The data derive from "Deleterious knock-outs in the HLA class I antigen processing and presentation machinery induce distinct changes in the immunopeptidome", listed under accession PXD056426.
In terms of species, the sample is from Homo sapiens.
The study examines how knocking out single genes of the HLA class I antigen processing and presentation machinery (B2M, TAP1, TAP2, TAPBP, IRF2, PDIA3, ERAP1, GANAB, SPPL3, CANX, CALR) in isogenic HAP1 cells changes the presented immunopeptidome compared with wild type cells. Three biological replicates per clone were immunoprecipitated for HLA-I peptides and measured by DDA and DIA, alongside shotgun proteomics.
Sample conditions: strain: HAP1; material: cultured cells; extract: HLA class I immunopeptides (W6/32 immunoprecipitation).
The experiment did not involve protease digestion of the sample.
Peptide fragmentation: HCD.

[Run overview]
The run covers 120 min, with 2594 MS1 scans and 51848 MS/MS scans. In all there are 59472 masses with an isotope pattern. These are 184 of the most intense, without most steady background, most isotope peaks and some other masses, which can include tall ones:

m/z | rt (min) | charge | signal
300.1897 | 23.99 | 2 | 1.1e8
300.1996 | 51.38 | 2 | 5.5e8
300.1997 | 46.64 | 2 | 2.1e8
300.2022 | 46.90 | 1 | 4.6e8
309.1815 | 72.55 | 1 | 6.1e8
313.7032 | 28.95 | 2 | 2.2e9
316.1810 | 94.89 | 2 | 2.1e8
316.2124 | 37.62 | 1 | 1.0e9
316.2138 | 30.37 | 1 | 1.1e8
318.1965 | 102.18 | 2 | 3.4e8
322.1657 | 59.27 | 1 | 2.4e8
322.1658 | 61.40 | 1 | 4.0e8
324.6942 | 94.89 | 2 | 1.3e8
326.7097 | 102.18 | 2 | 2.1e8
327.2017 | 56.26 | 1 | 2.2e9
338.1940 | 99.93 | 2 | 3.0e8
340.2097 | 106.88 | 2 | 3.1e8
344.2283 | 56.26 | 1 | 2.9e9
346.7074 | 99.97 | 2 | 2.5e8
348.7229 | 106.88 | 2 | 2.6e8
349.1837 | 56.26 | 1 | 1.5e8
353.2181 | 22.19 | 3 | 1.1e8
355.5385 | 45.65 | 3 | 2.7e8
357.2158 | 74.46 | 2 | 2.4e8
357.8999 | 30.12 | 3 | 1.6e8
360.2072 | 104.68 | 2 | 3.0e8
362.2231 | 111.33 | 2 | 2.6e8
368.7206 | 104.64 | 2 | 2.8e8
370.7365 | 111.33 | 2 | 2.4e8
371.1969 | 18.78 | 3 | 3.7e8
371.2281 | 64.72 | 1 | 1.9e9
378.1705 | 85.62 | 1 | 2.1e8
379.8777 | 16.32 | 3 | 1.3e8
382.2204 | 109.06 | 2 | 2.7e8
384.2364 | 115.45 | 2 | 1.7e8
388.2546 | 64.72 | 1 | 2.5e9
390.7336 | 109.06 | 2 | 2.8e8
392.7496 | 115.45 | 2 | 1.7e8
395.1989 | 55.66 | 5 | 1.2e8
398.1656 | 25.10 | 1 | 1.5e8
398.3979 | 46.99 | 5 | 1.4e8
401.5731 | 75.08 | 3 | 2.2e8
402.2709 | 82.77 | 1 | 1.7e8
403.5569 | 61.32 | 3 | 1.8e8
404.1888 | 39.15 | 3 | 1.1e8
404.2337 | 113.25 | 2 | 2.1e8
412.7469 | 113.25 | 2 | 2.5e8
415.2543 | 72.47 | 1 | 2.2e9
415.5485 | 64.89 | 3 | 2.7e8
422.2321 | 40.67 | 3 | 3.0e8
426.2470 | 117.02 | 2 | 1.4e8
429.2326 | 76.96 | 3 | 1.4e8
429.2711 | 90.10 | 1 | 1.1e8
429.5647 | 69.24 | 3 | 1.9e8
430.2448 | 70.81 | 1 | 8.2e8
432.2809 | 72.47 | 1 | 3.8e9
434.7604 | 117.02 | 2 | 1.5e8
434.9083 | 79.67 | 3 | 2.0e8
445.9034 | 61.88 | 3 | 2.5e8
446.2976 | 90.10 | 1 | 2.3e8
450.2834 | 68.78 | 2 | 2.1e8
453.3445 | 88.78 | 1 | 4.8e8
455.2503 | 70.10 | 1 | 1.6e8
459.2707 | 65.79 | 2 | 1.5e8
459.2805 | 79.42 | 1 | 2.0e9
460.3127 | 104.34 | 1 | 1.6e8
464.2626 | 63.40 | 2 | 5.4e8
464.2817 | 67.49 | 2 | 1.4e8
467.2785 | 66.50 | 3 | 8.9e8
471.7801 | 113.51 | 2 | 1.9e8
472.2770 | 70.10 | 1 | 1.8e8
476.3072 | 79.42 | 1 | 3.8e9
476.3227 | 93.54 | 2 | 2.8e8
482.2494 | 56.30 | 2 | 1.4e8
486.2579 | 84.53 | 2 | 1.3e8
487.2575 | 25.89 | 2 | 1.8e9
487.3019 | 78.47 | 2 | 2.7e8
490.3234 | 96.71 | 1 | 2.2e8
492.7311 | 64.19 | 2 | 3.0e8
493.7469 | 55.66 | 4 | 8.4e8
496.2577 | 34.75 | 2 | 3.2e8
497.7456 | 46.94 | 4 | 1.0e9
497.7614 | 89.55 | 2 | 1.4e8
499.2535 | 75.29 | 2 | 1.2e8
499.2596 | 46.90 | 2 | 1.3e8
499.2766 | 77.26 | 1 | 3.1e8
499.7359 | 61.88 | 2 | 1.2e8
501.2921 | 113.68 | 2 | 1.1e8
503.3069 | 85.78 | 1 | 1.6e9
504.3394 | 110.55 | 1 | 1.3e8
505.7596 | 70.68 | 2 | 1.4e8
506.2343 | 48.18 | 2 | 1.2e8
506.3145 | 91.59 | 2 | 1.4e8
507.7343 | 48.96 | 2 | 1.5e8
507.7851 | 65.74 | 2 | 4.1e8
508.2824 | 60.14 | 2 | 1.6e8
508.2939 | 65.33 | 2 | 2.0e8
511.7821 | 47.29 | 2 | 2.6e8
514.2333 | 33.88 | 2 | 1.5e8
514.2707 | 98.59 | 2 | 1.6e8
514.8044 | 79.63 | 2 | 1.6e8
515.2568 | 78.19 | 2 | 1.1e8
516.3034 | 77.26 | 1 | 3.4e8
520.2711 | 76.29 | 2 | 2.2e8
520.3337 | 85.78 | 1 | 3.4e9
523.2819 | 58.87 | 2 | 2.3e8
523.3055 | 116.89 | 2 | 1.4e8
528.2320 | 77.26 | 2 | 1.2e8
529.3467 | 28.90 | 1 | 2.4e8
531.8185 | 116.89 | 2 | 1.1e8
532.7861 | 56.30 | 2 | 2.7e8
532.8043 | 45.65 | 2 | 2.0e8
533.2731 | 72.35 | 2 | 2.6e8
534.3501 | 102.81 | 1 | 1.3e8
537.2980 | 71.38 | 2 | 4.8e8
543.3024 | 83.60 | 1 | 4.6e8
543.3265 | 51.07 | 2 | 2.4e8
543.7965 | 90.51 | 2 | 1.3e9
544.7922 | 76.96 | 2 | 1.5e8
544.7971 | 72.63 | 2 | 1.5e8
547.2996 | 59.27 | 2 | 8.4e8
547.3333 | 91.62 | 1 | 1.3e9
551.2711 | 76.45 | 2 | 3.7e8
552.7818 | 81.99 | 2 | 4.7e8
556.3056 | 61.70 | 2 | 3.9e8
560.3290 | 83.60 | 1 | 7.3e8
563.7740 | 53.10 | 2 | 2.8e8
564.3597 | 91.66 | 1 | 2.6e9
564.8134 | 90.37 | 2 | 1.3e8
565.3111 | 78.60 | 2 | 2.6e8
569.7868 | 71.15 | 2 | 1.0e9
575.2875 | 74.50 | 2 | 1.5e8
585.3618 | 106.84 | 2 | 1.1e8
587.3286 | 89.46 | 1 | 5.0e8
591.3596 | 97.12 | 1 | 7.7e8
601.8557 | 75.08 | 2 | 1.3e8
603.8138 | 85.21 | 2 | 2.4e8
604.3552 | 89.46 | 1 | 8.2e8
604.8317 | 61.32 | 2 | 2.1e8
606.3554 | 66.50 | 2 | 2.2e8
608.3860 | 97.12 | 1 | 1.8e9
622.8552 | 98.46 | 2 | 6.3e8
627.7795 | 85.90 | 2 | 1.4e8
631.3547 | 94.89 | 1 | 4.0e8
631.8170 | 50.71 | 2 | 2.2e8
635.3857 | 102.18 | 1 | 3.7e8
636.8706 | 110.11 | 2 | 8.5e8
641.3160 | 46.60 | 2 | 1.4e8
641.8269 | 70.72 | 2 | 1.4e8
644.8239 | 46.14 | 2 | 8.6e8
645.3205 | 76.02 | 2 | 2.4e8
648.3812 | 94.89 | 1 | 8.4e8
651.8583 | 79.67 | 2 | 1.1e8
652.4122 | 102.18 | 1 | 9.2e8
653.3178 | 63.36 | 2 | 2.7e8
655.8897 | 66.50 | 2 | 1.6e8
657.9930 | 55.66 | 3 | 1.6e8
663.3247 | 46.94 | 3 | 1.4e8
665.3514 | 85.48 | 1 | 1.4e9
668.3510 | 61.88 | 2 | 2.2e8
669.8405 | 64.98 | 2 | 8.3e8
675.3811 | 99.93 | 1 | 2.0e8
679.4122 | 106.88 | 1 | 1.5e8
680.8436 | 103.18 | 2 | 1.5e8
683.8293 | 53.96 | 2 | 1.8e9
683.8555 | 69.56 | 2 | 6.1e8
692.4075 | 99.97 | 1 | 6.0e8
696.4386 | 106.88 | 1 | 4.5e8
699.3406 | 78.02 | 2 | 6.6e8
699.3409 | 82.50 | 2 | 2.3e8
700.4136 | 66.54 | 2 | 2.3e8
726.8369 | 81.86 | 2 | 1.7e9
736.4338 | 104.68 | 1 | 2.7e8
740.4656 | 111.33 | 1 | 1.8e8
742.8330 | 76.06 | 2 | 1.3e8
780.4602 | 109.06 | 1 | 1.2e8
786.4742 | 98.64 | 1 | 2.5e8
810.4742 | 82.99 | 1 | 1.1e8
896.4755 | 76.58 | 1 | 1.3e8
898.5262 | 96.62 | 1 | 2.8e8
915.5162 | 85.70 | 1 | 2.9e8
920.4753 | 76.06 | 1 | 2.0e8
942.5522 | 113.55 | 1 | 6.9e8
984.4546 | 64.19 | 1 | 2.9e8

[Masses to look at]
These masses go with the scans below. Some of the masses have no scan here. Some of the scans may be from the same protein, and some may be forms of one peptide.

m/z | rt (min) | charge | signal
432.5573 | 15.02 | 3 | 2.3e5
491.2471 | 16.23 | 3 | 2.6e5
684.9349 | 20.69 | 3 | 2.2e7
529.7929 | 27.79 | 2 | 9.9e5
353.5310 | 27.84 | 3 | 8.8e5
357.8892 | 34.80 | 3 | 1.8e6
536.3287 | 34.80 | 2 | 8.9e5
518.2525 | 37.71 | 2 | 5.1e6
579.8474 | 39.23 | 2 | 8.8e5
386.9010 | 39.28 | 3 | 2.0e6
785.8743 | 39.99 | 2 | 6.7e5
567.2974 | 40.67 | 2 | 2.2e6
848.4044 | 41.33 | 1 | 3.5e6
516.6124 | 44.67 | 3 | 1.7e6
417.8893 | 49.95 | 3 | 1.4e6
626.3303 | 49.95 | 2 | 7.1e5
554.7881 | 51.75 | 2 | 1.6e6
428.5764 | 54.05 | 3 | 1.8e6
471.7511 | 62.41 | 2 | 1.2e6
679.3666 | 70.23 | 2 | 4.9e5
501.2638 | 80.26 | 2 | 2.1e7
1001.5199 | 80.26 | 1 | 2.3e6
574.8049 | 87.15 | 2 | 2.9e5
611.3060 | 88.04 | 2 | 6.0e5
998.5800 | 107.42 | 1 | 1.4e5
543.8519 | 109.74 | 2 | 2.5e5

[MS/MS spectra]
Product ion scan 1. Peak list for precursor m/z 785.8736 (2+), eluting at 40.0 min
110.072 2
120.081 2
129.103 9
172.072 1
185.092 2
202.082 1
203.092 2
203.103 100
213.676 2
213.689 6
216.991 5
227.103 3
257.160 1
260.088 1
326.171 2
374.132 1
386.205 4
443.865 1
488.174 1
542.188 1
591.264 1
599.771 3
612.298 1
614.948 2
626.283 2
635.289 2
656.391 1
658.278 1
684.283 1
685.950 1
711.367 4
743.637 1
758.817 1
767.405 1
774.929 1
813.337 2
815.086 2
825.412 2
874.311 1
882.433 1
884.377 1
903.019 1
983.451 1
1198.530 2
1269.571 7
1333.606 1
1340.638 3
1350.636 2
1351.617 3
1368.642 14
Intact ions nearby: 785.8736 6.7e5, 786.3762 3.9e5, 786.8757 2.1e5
Annotated peaks: 203.10: y2 +PS, 257.16: b2 +KQ, 386.21: b3 +E, 612.30: b5 +PE, 711.37: b6 +V, 825.41: b7 +N, 882.43: b8 +G, 1198.53: b12, 599.77: b12²⁺, 1269.57: b13 +A, 635.29: b13²⁺, 1368.64: b14 +V, 185.09: y2-H2O, 626.28: b13-H2O²⁺, 1350.64: b14-H2O, 1351.62: b14-NH3, 1340.64: a14, 172.07: internal NG, 202.08: internal GGS, 227.10: internal EP, 260.09: internal SGD, 326.17: internal PEV
Proposed peptide: KQEPEVNGGSGDAVPS [confident]
Source protein: Nuclear autoantigenic sperm protein (NASP, P49321)

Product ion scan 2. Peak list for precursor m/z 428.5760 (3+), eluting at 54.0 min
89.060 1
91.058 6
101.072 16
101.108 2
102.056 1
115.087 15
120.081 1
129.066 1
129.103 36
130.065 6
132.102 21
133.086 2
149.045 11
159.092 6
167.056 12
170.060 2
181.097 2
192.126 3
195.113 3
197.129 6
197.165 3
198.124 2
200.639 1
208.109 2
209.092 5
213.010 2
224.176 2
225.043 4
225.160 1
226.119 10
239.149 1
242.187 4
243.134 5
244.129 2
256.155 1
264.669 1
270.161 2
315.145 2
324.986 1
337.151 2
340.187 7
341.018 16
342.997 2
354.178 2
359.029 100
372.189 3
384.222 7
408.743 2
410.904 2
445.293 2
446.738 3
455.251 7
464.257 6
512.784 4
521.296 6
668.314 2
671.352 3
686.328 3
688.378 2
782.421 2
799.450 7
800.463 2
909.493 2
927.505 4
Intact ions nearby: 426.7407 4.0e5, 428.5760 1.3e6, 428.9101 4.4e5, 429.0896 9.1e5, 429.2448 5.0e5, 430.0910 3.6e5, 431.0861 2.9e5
Annotated peaks: 132.10: y1 +L, 242.19: b2 +KI, 671.35: b5 +WQD, 799.45: b6 +K, 927.51: b7 +Q, 464.26: b7²⁺, 512.78: b8²⁺ +P, 243.13: y2-NH3, 340.19: y3-NH3, 224.18: b2-H2O, 225.16: b2-NH3, 782.42: b6-NH3, 909.49: b7-H2O, 455.25: b7-H2O²⁺, 101.11: a1, 354.18: internal QPQ, 372.19: internal QDK, 101.07: Q immonium, 159.09: W immonium
Proposed peptide: KIWQDKQPQL [confident]
Source protein: Mediator of RNA polymerase II transcription subunit 13-like (MED13L, Q71F56)

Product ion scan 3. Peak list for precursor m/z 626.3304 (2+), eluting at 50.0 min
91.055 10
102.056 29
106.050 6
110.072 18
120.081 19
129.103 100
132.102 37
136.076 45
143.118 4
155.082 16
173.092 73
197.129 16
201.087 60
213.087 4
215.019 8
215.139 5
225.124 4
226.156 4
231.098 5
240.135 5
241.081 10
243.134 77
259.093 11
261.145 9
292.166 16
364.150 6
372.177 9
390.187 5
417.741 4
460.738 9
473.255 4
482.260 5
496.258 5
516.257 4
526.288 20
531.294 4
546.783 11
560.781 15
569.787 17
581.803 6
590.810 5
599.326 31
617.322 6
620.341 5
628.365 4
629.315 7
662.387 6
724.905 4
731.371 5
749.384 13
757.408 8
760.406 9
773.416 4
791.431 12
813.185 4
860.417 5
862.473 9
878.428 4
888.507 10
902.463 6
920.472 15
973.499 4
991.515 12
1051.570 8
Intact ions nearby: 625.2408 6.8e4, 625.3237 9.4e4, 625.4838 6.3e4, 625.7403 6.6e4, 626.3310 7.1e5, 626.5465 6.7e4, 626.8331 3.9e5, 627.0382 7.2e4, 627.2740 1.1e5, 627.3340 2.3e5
Annotated peaks: 132.10: y1 +L, 261.15: y2 +E, 390.19: y3 +E, 760.41: y6 +KEI, 888.51: y7 +K, 1051.57: y8 +Y, 526.29: y8²⁺, 590.81: y9²⁺ +E, 201.09: b2 +AE, 364.15: b3 +Y, 620.34: b5 +KK, 749.38: b6 +E, 862.47: b7 +I, 991.52: b8 +E, 496.26: b8²⁺, 560.78: b9²⁺ +E, 243.13: y2-H2O, 372.18: y3-H2O, 581.80: y9-H2O²⁺, 731.37: b6-H2O, 973.50: b8-H2O, 173.09: a2, 617.32: precursor-H2O²⁺, 231.10: internal EE-CO, 241.08: internal EE-H2O, 259.09: internal EE, 292.17: internal YK, 102.06: E immonium, 136.08: Y immonium
Proposed peptide: AEYKKEIEEL [confident]
Source protein: Nuclear autoantigenic sperm protein (NASP, P49321)

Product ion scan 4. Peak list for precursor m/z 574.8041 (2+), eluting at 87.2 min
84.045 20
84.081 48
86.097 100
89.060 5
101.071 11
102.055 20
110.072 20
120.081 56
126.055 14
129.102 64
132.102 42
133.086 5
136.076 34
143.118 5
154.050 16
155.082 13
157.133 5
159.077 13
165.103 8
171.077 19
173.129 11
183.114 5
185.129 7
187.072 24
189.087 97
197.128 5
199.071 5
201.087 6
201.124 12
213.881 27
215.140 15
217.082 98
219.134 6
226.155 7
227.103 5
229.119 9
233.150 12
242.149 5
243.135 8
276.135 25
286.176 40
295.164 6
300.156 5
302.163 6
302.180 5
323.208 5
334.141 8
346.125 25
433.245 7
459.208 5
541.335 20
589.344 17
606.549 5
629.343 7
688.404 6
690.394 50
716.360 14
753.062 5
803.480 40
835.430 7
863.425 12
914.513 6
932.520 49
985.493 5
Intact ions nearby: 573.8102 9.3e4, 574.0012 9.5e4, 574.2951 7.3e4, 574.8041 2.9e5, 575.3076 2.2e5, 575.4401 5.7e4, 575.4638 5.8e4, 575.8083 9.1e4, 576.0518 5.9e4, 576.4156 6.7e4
Annotated peaks: 132.10: y1 +L, 286.18: y3 +PG, 433.25: y4 +F, 589.34: y5 +R, 690.39: y6 +T, 803.48: y7 +L, 932.52: y8 +E, 217.08: b2 +SE, 346.13: b3 +E, 459.21: b4 +L, 716.36: b6 +TR, 863.43: b7 +F, 914.51: y8-H2O, 199.07: b2-H2O, 189.09: a2, 835.43: a7, 155.08: internal PG, 197.13: internal LT-H2O, 215.14: internal LT, 243.14: internal EL, 84.05: E-H2O immonium, 86.10: L/I immonium, 102.06: E immonium, 120.08: F immonium
Proposed peptide: SEELTRFPGL [confident]
Source protein: Uncharacterized protein C1orf198 (C1orf198, Q9H425)

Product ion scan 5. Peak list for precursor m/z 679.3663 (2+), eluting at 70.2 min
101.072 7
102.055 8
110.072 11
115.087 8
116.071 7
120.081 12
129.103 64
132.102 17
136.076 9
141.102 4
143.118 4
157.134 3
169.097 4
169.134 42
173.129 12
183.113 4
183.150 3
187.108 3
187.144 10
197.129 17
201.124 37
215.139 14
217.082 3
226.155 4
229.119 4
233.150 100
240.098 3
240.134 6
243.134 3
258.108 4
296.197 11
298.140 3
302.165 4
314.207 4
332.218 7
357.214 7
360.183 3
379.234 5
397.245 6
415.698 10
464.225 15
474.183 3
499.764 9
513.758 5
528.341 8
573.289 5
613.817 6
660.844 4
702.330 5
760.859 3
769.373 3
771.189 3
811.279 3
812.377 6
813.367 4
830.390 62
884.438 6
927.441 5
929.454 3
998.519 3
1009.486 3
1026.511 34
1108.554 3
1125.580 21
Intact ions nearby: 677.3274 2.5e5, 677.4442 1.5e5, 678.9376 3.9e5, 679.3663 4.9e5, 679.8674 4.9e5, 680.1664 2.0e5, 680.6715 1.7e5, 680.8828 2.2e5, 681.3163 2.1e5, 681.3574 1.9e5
Annotated peaks: 132.10: y1 +L, 233.15: y2 +T, 332.22: y3 +V, 528.34: y5 +PV, 357.21: b3 +KEV, 573.29: b5 +SE, 702.33: b6 +E, 830.39: b7 +Q, 415.70: b7²⁺, 927.44: b8 +P, 464.23: b8²⁺, 1026.51: b9 +V, 513.76: b9²⁺, 1125.58: b10 +V, 613.82: b11²⁺ +T, 215.14: y2-H2O, 314.21: y3-H2O, 240.13: b2-H2O, 812.38: b7-H2O, 813.37: b7-NH3, 1009.49: b9-NH3, 1108.55: b10-NH3, 998.52: a9, 169.10: internal VS-H2O, 169.13: internal PV-CO, 173.13: internal VT-CO, 183.11: internal VT-H2O, 187.11: internal VS, 197.13: internal PV, 201.12: internal VT, 217.08: internal SE, 229.12: internal EV, 240.10: internal EQ-H2O, 258.11: internal EQ, 296.20: internal PVV, 397.25: internal PVVT, 474.18: internal SEEQ, 101.07: Q immonium, 102.06: E immonium
Proposed peptide: KEVSEEQPVVTL [confident]
Source protein: Nuclear autoantigenic sperm protein (NASP, P49321)

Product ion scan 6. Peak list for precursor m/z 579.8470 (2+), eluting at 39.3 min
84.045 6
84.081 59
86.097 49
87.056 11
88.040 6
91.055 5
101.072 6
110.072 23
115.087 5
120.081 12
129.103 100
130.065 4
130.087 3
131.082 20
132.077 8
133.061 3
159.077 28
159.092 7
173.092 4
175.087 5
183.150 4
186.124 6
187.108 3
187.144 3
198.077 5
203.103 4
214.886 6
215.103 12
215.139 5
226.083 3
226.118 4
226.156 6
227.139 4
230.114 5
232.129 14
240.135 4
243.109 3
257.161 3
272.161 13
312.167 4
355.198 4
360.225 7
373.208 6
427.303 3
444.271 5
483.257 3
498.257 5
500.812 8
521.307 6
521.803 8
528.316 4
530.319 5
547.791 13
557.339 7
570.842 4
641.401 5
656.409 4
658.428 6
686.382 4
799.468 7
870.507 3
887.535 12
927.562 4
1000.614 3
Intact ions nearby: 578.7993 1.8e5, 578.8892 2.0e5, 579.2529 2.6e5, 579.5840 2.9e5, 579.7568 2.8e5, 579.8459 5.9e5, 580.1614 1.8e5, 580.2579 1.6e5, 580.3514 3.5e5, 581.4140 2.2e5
Annotated peaks: 232.13: y2 +NV, 360.23: y3 +K, 658.43: y6 +KGL, 887.54: y8 +TQ, 444.27: y8²⁺, 1000.61: y9 +L, 500.81: y9²⁺, 159.08: b2 +SA, 272.16: b3 +L, 373.21: b4 +T, 686.38: b7 +QKG, 799.47: b8 +L, 927.56: b9 +K, 521.31: b10²⁺ +N, 215.10: y2-NH3, 641.40: y6-NH3, 870.51: y8-NH3, 355.20: b4-H2O, 483.26: b5-H2O, 131.08: a2, 570.84: precursor-H2O²⁺, 427.30: internal KGLK, 84.05: Q-NH3 immonium, 84.08: K-NH3 immonium, 86.10: L/I immonium, 87.06: N immonium, 101.07: Q immonium, 521.80: b10²⁺ iso1
Proposed peptide: SALTQKGLKNV [confident]
Source protein: Cell division control protein 42 homolog (CDC42, P60953)

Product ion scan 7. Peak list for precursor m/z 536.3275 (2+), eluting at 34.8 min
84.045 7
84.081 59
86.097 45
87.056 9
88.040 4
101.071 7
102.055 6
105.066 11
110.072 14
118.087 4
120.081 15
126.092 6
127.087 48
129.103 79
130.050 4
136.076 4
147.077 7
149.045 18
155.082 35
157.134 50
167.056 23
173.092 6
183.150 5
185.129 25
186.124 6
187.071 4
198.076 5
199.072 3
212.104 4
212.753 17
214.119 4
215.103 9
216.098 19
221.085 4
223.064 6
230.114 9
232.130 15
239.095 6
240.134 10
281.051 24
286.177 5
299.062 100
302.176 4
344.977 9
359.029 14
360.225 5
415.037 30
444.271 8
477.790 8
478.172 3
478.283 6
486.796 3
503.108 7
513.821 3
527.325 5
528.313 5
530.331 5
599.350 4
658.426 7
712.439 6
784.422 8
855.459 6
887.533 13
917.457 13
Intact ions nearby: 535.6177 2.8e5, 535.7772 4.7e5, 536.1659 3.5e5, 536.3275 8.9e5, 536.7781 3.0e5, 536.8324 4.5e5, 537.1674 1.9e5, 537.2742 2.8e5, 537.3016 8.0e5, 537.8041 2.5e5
Compared with scan 6, the neutral mass is about 87.04 Da lighter. The peaks in common include scan 6's y2, y3, y6, y8 and y8²⁺. Shifted by that mass, divided by the ion's charge: that scan's b4 to 286.18 (b3 here), b7 to 599.35 (b6 here), b8 to 712.44 (b7 here), b10²⁺ to 477.79 (b9²⁺ here).
Annotated peaks: 118.09: y1 +V, 232.13: y2 +N, 360.23: y3 +K, 530.33: y5 +GL, 658.43: y6 +K, 887.53: y8 +TQ, 444.27: y8²⁺, 185.13: b2 +AL, 286.18: b3 +T, 599.35: b6 +QKG, 712.44: b7 +L, 477.79: b9²⁺ +KN, 214.12: y2-H2O, 215.10: y2-NH3, 157.13: a2, 527.33: precursor-H2O²⁺, 84.05: Q-NH3 immonium, 84.08: K-NH3 immonium, 86.10: L/I immonium, 87.06: N immonium, 101.07: Q immonium
Proposed peptide: ALTQKGLKNV [fairly confident]
Source protein: Cell division control protein 42 homolog (CDC42, P60953)

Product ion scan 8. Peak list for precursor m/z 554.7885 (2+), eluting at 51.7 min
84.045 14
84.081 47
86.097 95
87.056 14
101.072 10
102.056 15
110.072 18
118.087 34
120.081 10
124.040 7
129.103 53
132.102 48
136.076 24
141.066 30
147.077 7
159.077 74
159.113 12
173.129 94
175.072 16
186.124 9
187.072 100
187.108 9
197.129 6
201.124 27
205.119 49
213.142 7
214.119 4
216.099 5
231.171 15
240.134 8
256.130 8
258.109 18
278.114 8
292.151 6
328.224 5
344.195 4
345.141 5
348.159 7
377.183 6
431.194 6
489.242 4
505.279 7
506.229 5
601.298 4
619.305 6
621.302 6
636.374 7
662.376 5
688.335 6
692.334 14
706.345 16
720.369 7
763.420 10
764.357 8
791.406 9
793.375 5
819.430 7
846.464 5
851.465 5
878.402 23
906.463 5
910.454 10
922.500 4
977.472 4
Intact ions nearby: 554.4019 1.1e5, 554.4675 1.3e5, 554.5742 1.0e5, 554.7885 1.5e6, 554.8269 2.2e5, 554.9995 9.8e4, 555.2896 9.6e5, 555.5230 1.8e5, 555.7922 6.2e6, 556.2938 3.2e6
Annotated peaks: 132.10: y1 +L, 231.17: y2 +V, 636.37: y5 +KYN, 851.47: y7 +SQ, 922.50: y8 +A, 187.07: b2 +GE, 258.11: b3 +A, 345.14: b4 +S, 601.30: b6 +QK, 764.36: b7 +Y, 878.40: b8 +N, 977.47: b9 +V, 489.24: b9²⁺, 431.19: b8-NH3²⁺, 159.08: a2, 186.12: internal NV-CO, 214.12: internal NV, 216.10: internal SQ, 278.11: internal YN, 344.20: internal SQK, 377.18: internal YNV, 505.28: internal KYNV, 84.05: E-H2O immonium, 84.08: K-NH3 immonium, 86.10: L/I immonium, 87.06: N immonium, 101.07: Q immonium, 102.06: E immonium, 136.08: Y immonium
Proposed peptide: GEASQKYNVL [confident]
Source protein: Mediator of RNA polymerase II transcription subunit 13-like (MED13L, Q71F56)

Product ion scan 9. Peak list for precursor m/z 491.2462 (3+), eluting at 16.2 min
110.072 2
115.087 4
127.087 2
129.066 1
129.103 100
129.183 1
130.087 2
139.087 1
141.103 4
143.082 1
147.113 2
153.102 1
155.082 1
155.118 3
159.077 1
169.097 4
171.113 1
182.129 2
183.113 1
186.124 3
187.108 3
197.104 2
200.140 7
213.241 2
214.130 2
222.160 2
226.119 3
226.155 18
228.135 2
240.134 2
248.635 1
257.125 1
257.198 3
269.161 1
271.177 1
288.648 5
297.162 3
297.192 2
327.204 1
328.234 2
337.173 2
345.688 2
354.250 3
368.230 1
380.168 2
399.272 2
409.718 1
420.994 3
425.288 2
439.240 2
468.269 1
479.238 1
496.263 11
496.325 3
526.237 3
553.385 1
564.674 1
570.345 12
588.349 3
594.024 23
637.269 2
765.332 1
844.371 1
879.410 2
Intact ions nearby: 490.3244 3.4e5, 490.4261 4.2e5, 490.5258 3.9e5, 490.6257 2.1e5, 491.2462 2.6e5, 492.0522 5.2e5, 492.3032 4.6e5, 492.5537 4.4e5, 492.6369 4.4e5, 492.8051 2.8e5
Annotated peaks: 526.24: y5, 879.41: y8 +PQQ, 214.13: b2 +GR, 439.24: b4 +PQ, 496.26: b5 +G, 248.64: b5²⁺, 297.16: b6²⁺ +P, 345.69: b7²⁺ +P, 409.72: b8²⁺ +Q, 129.07: y1-H2O, 257.13: y2-H2O, 637.27: y6-NH3, 765.33: y7-NH3, 197.10: b2-NH3, 479.24: b5-NH3, 288.65: b6-NH3²⁺, 337.17: b7-NH3²⁺, 468.27: a5, 110.07: H immonium
Proposed peptide: GRPQGPPQQGGHQQ [confident]
Source protein: Salivary acidic proline-rich phosphoprotein 1/2 (PRH1, P02810)

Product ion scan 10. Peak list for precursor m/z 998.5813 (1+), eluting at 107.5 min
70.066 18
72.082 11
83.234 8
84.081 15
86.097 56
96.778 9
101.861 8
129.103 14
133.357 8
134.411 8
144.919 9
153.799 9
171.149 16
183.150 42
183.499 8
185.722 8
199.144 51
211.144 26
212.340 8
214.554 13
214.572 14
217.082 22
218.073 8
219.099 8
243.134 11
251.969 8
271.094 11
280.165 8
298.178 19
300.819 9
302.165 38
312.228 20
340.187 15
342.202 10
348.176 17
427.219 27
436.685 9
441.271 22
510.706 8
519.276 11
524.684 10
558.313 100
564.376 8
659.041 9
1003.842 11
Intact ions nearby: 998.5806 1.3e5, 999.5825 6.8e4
Annotated peaks: 348.18: y3 +SEL, 558.31: y5 +PI, 199.14: b2 +VV, 312.23: b3 +I, 441.27: b4 +E, 243.13: y2-H2O, 171.15: a2, 183.15: internal PI-CO, 211.14: internal PI, 217.08: internal SE, 280.17: internal PIS-H2O, 298.18: internal PIS, 340.19: internal IEP, 342.20: internal VIE, 427.22: internal EPIS, 70.07: P immonium, 72.08: V immonium, 86.10: L/I immonium
Proposed peptide: VVIEPISEL [fairly confident]
Source protein: Zinc finger protein 40 (HIVEP1, P15822)

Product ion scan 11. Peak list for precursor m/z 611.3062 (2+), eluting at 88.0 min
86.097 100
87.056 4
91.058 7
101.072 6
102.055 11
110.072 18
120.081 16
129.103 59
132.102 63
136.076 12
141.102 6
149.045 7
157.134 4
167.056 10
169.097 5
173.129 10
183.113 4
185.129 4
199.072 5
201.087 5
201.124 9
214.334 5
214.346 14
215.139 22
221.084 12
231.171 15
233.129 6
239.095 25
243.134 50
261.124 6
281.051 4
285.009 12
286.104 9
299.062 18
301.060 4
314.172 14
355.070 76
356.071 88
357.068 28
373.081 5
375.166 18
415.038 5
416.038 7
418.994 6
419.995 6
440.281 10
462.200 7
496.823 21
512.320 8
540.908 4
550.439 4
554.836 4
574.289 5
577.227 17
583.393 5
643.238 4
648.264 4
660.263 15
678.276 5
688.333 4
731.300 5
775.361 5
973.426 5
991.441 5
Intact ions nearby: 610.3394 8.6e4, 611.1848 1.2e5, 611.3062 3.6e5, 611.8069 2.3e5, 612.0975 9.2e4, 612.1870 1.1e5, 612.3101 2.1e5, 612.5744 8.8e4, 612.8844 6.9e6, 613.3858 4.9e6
Annotated peaks: 132.10: y1 +L, 231.17: y2 +V, 243.13: b2 +LE, 314.17: b3 +A, 574.29: b5 +PY, 688.33: b6 +N, 775.36: b7 +S, 991.44: b9 +DT, 973.43: b9-H2O, 215.14: a2, 375.17: internal PYN, 462.20: internal PYNS, 577.23: internal PYNSD, 678.28: internal PYNSDT, 86.10: L/I immonium, 87.06: N immonium, 102.06: E immonium, 136.08: Y immonium
Proposed peptide: LEAPYNSDTVL [confident]
Source protein: Lysine-specific histone demethylase 1A (KDM1A, O60341)

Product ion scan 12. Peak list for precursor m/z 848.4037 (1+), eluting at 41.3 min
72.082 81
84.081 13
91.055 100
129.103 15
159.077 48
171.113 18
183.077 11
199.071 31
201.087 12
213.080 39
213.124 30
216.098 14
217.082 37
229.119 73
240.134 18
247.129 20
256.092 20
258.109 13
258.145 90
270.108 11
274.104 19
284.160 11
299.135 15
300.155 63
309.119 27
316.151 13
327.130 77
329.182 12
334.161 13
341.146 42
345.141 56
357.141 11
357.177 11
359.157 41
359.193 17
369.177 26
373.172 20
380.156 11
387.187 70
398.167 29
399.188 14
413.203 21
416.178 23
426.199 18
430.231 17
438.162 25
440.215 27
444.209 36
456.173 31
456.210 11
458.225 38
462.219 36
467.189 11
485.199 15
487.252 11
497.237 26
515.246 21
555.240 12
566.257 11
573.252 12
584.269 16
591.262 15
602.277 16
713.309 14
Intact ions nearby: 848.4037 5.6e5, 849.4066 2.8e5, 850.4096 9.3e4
Annotated peaks: 247.13: y2 +EV, 334.16: y3 +S, 462.22: y5 +AG, 591.26: y6 +E, 159.08: b2 +SA, 258.15: b3 +V, 387.19: b4 +E, 458.23: b5 +A, 515.25: b6 +G, 602.28: b7 +S, 229.12: y2-H2O, 316.15: y3-H2O, 373.17: y4-H2O, 444.21: y5-H2O, 573.25: y6-H2O, 369.18: b4-H2O, 440.22: b5-H2O, 497.24: b6-H2O, 584.27: b7-H2O, 713.31: b8-H2O, 359.19: a4, 430.23: a5, 487.25: a6, 216.10: internal AGS, 256.09: internal GSE-H2O, 258.11: internal EAG, 274.10: internal GSE, 300.16: internal AVE, 345.14: internal EAGS, 357.18: internal VEAG, 72.08: V immonium
Proposed peptide: SAVEAGSEV [confident]
Source protein: Nuclear autoantigenic sperm protein (NASP, P49321)

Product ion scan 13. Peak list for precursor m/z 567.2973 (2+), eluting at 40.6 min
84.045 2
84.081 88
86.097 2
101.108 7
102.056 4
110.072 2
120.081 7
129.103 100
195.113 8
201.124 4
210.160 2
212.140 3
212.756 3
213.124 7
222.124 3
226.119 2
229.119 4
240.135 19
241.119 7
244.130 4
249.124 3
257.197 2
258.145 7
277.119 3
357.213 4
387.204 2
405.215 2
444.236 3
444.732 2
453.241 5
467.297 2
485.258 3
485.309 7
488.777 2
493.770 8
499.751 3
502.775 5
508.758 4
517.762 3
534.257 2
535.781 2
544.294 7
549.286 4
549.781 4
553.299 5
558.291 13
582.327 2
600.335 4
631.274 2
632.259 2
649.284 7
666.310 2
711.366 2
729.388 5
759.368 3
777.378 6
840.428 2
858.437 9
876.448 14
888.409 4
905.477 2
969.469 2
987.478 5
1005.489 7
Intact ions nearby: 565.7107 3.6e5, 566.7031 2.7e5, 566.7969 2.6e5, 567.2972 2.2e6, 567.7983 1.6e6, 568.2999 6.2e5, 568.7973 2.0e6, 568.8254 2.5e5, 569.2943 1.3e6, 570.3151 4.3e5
Annotated peaks: 405.22: y3 +WTV, 876.45: y7, 1005.49: y8 +E, 258.15: b2 +KE, 508.76: b8²⁺, 201.12: y2-H2O, 387.20: y3-H2O, 858.44: y7-H2O, 987.48: y8-H2O, 240.14: b2-H2O, 241.12: b2-NH3, 711.37: b6-H2O, 499.75: b8-H2O²⁺, 101.11: a1, 558.29: precursor-H2O²⁺, 357.21: internal LDK, 84.05: E-H2O immonium, 84.08: K-NH3 immonium, 86.10: L/I immonium, 102.06: E immonium
Proposed peptide: KEDLDKWTV [fairly confident]
Source protein: Complex I intermediate-associated protein 30, mitochondrial (NDUFAF1, Q9Y375)

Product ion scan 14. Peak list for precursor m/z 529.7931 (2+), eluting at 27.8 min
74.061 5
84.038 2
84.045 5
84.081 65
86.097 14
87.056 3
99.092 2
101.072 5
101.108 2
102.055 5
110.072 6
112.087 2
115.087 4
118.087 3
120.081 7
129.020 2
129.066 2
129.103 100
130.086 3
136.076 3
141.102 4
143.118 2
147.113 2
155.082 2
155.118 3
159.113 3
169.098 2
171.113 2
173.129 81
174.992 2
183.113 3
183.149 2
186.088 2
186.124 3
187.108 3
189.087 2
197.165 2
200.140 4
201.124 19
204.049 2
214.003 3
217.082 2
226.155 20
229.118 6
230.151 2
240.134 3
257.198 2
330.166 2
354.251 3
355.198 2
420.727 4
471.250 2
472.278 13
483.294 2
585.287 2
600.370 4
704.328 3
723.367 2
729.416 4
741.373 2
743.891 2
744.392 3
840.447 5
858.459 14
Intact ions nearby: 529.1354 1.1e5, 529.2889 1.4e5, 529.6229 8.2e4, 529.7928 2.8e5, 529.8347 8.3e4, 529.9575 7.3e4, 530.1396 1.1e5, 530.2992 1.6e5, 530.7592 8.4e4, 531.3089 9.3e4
Annotated peaks: 118.09: y1 +V, 472.28: y4 +PKE, 600.37: y5 +K, 729.42: y6 +E, 858.46: y7 +E, 201.12: b2 +SI, 330.17: b3 +E, 471.25: b8²⁺, 229.12: y2-H2O, 840.45: y7-H2O, 420.73: y7-H2O²⁺, 183.11: b2-H2O, 173.13: a2, 354.25: internal KPK, 355.20: internal EKP, 483.29: internal EKPK, 84.05: E-H2O immonium, 84.08: K-NH3 immonium, 86.10: L/I immonium, 101.11: K immonium, 102.06: E immonium
Proposed peptide: SIEEKPKEV [confident]
Source protein: Nuclear autoantigenic sperm protein (NASP, P49321)

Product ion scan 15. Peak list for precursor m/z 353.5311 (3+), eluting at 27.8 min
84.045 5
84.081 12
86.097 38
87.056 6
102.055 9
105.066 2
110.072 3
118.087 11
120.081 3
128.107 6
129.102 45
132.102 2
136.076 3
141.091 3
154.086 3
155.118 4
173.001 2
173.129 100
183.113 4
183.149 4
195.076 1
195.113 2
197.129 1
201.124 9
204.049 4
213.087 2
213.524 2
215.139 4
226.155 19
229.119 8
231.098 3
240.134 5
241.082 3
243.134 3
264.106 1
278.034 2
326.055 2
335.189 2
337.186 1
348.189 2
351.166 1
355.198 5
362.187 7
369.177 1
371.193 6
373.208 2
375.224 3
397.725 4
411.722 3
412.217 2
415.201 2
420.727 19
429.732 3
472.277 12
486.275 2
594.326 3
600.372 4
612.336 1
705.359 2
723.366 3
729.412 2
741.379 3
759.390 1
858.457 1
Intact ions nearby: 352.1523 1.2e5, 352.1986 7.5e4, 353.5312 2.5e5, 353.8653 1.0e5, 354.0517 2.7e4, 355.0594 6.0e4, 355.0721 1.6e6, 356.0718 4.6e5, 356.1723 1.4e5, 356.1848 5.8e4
Same neutral mass as scan 14, at another charge and at about the same time. Recurring here: that scan's b2, y1, y4, y5, y6 and y7.
Annotated peaks: 118.09: y1 +V, 375.22: y3 +KE, 472.28: y4 +P, 600.37: y5 +K, 729.41: y6 +E, 858.46: y7 +E, 429.73: y7²⁺, 486.28: y8²⁺ +I, 201.12: b2 +SI, 229.12: y2-H2O, 420.73: y7-H2O²⁺, 183.11: b2-H2O, 397.73: b7-H2O²⁺, 173.13: a2, 215.14: internal IE-CO, 226.16: internal KP, 243.13: internal IE, 337.19: internal EKP-H2O, 355.20: internal EKP, 84.05: E-H2O immonium, 84.08: K-NH3 immonium, 86.10: L/I immonium, 102.06: E immonium
Proposed peptide: SIEEKPKEV [confident]
Source protein: Nuclear autoantigenic sperm protein (NASP, P49321)

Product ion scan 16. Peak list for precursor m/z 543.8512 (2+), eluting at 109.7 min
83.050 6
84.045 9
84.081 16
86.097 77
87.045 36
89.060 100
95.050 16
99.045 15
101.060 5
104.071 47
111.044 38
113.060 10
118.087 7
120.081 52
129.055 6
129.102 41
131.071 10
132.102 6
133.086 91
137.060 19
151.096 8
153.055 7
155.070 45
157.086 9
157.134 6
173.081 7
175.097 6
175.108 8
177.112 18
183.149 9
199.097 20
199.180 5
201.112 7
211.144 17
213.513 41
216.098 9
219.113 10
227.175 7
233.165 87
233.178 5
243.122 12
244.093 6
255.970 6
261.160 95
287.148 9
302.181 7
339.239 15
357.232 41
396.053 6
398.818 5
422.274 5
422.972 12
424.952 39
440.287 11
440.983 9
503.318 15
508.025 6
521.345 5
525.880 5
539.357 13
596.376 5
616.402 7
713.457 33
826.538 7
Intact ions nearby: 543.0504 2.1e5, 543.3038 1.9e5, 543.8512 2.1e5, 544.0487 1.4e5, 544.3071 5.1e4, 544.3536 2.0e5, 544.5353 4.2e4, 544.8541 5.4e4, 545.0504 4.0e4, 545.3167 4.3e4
Annotated peaks: 118.09: y1 +V, 175.11: y2 +G, 503.32: y5 +KTV, 616.40: y6 +I, 713.46: y7 +P, 357.23: y7²⁺, 826.54: y8 +L, 261.16: b2 +FL, 233.17: a2, 339.24: internal PIK, 440.29: internal PIKT, 539.36: internal PIKTV, 596.38: internal PIKTVG, 84.08: K-NH3 immonium, 86.10: L/I immonium, 120.08: F immonium
Proposed peptide: FLLPIKTVGV [fairly confident]
Source protein: GMP synthase [glutamine-hydrolyzing] (GMPS, P49915)

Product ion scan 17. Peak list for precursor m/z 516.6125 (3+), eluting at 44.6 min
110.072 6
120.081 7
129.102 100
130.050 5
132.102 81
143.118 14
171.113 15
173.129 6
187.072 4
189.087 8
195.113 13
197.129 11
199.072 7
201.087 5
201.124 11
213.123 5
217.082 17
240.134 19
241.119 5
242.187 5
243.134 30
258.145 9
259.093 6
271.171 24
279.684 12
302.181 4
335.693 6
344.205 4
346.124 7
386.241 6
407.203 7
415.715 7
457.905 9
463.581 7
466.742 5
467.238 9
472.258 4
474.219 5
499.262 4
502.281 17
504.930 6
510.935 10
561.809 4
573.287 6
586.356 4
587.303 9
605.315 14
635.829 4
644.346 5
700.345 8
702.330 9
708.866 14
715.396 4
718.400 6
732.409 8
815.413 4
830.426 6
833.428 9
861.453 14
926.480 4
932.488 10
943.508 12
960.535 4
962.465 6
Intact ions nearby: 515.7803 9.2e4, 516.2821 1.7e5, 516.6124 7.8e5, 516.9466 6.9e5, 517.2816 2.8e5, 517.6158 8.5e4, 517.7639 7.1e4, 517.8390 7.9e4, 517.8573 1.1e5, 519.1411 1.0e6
Annotated peaks: 132.10: y1 +L, 605.32: y5, 718.40: y6 +L, 833.43: y7 +D, 962.47: y8 +E, 258.15: b2 +KE, 386.24: b3 +K, 586.36: b5 +TV, 715.40: b6 +E, 830.43: b7 +D, 415.72: b7²⁺, 943.51: b8 +L, 472.26: b8²⁺, 644.35: b11²⁺ +KSE, 708.87: b12²⁺ +E, 243.13: y2-H2O, 587.30: y5-H2O, 815.41: y7-H2O, 573.29: y10-NH3²⁺, 240.13: b2-H2O, 241.12: b2-NH3, 407.20: b7-NH3²⁺, 926.48: b8-NH3, 635.83: b11-NH3²⁺, 700.35: b12-NH3²⁺, 510.94: precursor-NH3³⁺, 173.13: internal TV-CO, 189.09: internal SE-CO, 199.07: internal SE-H2O, 201.12: internal TV, 217.08: internal SE, 242.19: internal LK, 259.09: internal EE, 346.12: internal SEE, 474.22: internal KSEE
Proposed peptide: KEKTVEDLKSEEL [confident]
Source protein: Protein Shroom2 (SHROOM2, Q13796)

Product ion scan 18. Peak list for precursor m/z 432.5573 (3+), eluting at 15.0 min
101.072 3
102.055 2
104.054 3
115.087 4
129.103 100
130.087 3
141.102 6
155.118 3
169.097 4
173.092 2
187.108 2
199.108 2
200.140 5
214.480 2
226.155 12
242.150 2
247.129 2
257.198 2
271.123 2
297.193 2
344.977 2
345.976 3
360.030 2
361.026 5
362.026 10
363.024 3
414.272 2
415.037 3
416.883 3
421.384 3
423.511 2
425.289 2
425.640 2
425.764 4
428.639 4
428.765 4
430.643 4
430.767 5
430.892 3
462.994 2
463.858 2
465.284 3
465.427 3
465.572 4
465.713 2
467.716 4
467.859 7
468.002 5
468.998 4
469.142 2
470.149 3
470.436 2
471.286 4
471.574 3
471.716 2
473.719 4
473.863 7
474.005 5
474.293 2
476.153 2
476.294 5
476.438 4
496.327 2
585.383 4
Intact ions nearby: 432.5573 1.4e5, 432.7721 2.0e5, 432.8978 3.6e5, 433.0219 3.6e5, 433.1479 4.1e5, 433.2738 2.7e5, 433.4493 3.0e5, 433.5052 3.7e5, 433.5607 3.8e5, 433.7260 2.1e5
Annotated peaks: no assignments
Proposed peptide: unidentified

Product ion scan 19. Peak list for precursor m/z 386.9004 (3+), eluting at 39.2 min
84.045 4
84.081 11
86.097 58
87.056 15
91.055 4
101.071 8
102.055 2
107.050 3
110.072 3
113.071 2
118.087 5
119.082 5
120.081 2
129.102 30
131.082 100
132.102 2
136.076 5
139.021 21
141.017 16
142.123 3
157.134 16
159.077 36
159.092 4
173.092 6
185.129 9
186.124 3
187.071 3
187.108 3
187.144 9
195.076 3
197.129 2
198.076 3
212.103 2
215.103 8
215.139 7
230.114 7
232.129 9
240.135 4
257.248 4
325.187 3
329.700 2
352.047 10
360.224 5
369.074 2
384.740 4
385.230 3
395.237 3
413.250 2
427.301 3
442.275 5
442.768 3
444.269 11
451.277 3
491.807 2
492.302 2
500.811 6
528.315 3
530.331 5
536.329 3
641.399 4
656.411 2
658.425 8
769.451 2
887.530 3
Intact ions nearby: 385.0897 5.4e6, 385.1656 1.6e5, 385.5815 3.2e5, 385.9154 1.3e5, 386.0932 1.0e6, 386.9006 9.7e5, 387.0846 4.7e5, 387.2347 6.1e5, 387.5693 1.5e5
Same neutral mass as scan 6, in a different charge state and at about the same time. The peaks in common include scan 6's b2, y2, y3, y6, y8, y8²⁺ and y9²⁺.
Annotated peaks: 118.09: y1 +V, 232.13: y2 +N, 360.22: y3 +K, 530.33: y5 +GL, 658.43: y6 +K, 887.53: y8 +TQ, 444.27: y8²⁺, 500.81: y9²⁺ +L, 536.33: y10²⁺ +A, 159.08: b2 +SA, 215.10: y2-NH3, 641.40: y6-NH3, 769.45: y7-NH3, 385.23: y7-NH3²⁺, 491.81: y9-H2O²⁺, 492.30: y9-NH3²⁺, 131.08: a2, 157.13: internal AL-CO, 185.13: internal AL, 186.12: internal KG, 187.14: internal LT-CO, 197.13: internal LT-H2O, 212.10: internal TQ-H2O, 215.14: internal LT, 230.11: internal TQ, 413.25: internal GLKN, 427.30: internal KGLK, 84.05: Q-NH3 immonium, 84.08: K-NH3 immonium, 86.10: L/I immonium, 87.06: N immonium, 101.07: Q immonium
Proposed peptide: SALTQKGLKNV [confident]
Source protein: Cell division control protein 42 homolog (CDC42, P60953)

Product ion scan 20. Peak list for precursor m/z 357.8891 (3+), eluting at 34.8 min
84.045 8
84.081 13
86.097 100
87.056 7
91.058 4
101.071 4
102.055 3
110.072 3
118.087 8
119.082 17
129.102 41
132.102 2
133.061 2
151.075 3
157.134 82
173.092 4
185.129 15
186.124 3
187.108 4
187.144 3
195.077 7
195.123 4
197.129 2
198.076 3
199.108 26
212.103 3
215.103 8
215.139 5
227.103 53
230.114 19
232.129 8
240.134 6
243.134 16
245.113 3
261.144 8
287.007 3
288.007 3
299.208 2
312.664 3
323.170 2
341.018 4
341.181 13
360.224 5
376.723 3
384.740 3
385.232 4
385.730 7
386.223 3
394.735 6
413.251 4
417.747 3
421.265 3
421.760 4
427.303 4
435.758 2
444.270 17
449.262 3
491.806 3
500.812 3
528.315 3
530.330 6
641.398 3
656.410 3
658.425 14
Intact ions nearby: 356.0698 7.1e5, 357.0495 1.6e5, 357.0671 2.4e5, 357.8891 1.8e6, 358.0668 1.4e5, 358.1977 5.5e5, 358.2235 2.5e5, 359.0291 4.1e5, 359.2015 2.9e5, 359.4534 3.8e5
Same neutral mass as scan 7, in a different charge state and at about the same time. Shared peaks include scan 7's b2, y1, y2, y3, y5, y6 and y8²⁺.
Annotated peaks: 118.09: y1 +V, 232.13: y2 +N, 360.22: y3 +K, 530.33: y5 +GL, 658.43: y6 +K, 444.27: y8²⁺ +TQ, 500.81: y9²⁺ +L, 185.13: b2 +AL, 215.10: y2-NH3, 641.40: y6-NH3, 385.23: y7-NH3²⁺, 435.76: y8-NH3²⁺, 491.81: y9-H2O²⁺, 157.13: a2, 186.12: internal KG, 187.14: internal LT-CO, 197.13: internal LT-H2O, 212.10: internal TQ-H2O, 215.14: internal LT, 230.11: internal TQ, 299.21: internal KGL, 413.25: internal GLKN, 427.30: internal KGLK, 84.05: Q-NH3 immonium, 84.08: K-NH3 immonium, 86.10: L/I immonium, 87.06: N immonium, 101.07: Q immonium
Proposed peptide: ALTQKGLKNV [confident]
Source protein: Cell division control protein 42 homolog (CDC42, P60953)

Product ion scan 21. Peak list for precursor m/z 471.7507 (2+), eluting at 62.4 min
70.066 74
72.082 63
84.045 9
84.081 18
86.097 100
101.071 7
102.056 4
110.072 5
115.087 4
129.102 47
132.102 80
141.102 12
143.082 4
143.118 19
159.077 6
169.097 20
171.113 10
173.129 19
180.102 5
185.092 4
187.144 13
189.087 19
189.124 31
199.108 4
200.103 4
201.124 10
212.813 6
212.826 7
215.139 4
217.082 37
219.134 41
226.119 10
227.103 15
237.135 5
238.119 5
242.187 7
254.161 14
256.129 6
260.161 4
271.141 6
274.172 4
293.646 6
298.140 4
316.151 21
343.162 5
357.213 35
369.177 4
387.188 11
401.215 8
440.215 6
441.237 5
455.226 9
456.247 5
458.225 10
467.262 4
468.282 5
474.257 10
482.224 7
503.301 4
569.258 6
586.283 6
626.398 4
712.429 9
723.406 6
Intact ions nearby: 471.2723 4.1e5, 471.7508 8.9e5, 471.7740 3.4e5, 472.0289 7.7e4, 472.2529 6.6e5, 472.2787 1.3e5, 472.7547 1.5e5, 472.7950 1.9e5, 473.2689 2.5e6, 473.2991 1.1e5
Annotated peaks: 132.10: y1 +L, 189.12: y2 +G, 260.16: y3 +A, 357.21: y4 +P, 217.08: b2 +SE, 316.15: b3 +V, 387.19: b4 +A, 458.23: b5 +A, 586.28: b6 +Q, 171.11: y2-H2O, 298.14: b3-H2O, 369.18: b4-H2O, 440.22: b5-H2O, 569.26: b6-NH3, 189.09: a2, 115.09: internal AA-CO, 141.10: internal PA-CO, 143.08: internal AA, 169.10: internal PA, 200.10: internal AQ, 226.12: internal QP, 271.14: internal AAQ, 70.07: P immonium, 72.08: V immonium, 84.05: E-H2O immonium, 86.10: L/I immonium, 101.07: Q immonium, 102.06: E immonium
Proposed peptide: SEVAAQPAGL [confident]
Source protein: Lysine-specific histone demethylase 1A (KDM1A, O60341)

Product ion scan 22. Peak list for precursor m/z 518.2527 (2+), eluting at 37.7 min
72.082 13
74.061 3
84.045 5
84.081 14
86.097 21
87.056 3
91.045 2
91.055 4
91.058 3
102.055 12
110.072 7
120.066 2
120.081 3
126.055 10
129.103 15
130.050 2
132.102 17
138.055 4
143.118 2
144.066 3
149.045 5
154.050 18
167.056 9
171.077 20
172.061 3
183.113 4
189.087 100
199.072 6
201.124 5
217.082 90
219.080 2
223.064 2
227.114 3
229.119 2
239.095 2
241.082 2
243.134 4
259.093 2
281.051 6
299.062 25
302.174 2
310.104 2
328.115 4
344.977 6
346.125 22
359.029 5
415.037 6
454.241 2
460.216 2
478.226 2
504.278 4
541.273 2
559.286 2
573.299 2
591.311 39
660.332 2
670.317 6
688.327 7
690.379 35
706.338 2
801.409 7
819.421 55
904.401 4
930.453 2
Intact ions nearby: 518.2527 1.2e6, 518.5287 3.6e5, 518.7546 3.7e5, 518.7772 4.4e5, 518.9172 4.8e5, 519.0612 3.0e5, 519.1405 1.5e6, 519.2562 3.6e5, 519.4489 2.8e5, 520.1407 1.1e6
Annotated peaks: 132.10: y1 +L, 504.28: y4 +RSE, 591.31: y5 +S, 690.38: y6 +V, 819.42: y7 +E, 217.08: b2 +SE, 346.13: b3 +E, 688.33: b6 +VSR, 904.40: b8 +SE, 243.13: y2-H2O, 573.30: y5-H2O, 801.41: y7-H2O, 930.45: y8-H2O, 199.07: b2-H2O, 328.12: b3-H2O, 670.32: b6-H2O, 189.09: a2, 660.33: a6, 201.12: internal EV-CO, 229.12: internal EV, 241.08: internal EE-H2O, 259.09: internal EE, 460.22: internal SRSE, 72.08: V immonium, 84.05: E-H2O immonium, 86.10: L/I immonium, 102.06: E immonium
Proposed peptide: SEEVSRSEL [confident]
Source protein: Caspase-8 (CASP8, Q14790)

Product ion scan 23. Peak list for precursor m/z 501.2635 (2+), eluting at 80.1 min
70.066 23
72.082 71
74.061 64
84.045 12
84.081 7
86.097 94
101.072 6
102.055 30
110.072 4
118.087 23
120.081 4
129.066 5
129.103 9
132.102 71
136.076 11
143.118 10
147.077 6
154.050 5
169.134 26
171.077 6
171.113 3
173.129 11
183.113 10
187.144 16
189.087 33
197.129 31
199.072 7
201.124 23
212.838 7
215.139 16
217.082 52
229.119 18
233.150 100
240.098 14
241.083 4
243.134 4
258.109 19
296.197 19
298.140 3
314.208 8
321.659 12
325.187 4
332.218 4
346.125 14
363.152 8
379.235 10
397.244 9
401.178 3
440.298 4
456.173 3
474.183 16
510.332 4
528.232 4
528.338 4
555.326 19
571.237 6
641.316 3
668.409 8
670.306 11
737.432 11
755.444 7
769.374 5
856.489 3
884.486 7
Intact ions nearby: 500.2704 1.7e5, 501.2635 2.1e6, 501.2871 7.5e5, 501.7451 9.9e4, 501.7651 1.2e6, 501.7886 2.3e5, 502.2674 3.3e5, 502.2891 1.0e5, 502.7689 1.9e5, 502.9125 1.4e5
Against scan 5, this peptide measures about 356.21 Da lighter. The peaks in common include that scan's y1, y2, y3 and y5. Moved by the same mass: that scan's b5 to 217.08 (b2 here), b6 to 346.13 (b3 here), b7 to 474.18 (b4 here), b8 to 571.24 (b5 here), b9 to 670.31 (b6 here).
Annotated peaks: 132.10: y1 +L, 233.15: y2 +T, 332.22: y3 +V, 528.34: y5 +PV, 217.08: b2 +SE, 346.13: b3 +E, 474.18: b4 +Q, 571.24: b5 +P, 670.31: b6 +V, 769.37: b7 +V, 215.14: y2-H2O, 314.21: y3-H2O, 510.33: y5-H2O, 199.07: b2-H2O, 456.17: b4-H2O, 189.09: a2, 169.13: internal PV-CO, 173.13: internal VT-CO, 183.11: internal VT-H2O, 197.13: internal PV, 201.12: internal VT, 240.10: internal EQ-H2O, 258.11: internal EQ, 296.20: internal PVV, 325.19: internal QPV, 397.24: internal PVVT, 70.07: P immonium, 72.08: V immonium, 74.06: T immonium, 84.05: E-H2O immonium, 86.10: L/I immonium, 101.07: Q immonium, 102.06: E immonium
Proposed peptide: SEEQPVVTL [confident]
Source protein: Nuclear autoantigenic sperm protein (NASP, P49321)

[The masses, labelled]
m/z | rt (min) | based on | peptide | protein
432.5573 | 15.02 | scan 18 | unknown | -
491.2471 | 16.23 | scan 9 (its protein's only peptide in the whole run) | GRPQGPPQQGGHQQ | PRH1 (rests on one peptide)
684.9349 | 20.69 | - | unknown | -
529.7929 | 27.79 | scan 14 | SIEEKPKEV | NASP
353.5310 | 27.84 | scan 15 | SIEEKPKEV | NASP
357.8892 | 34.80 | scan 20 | ALTQKGLKNV | CDC42
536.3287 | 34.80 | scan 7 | ALTQKGLKNV | CDC42
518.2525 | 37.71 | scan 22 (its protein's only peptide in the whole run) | SEEVSRSEL | CASP8 (rests on one peptide)
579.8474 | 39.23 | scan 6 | SALTQKGLKNV | CDC42
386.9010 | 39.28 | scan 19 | SALTQKGLKNV | CDC42
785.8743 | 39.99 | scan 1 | KQEPEVNGGSGDAVPS | NASP
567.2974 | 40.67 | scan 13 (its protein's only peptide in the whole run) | KEDLDKWTV | NDUFAF1 (rests on one peptide)
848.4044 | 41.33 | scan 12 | SAVEAGSEV | NASP
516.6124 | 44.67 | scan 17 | KEKTVEDLKSEEL | SHROOM2
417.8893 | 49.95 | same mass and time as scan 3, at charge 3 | AEYKKEIEEL | NASP
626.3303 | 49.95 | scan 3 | AEYKKEIEEL | NASP
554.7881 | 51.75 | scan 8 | GEASQKYNVL | MED13L
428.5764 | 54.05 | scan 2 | KIWQDKQPQL | MED13L
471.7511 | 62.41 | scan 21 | SEVAAQPAGL | KDM1A
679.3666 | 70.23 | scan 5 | KEVSEEQPVVTL | NASP
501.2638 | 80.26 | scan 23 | SEEQPVVTL | NASP
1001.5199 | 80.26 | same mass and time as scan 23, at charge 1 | SEEQPVVTL | NASP
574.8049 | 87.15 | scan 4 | SEELTRFPGL | C1orf198
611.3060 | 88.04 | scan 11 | LEAPYNSDTVL | KDM1A
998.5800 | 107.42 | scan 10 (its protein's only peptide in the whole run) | VVIEPISEL | HIVEP1 (rests on one peptide)
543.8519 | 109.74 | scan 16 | FLLPIKTVGV | GMPS

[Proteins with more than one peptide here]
- Scans 1, 3, 5, 12, 14, 15 and 23: 6 peptides of Nuclear autoantigenic sperm protein (NASP, P49321). These scans cover residues 269-286, 355-363, 633-642 and 736-751 of its 788 residues.
- Scans 2 and 8: 2 peptides of Mediator of RNA polymerase II transcription subunit 13-like (MED13L, Q71F56). These scans cover residues 681-690 and 1817-1826 of its 2210 residues.
- Scans 6, 7, 19 and 20: 2 peptides of Cell division control protein 42 homolog (CDC42, P60953). These scans cover residues 158-168 of its 191 residues.
- Scans 11 and 21: 2 peptides of Lysine-specific histone demethylase 1A (KDM1A, O60341). These scans cover residues 35-44 and 238-248 of its 852 residues.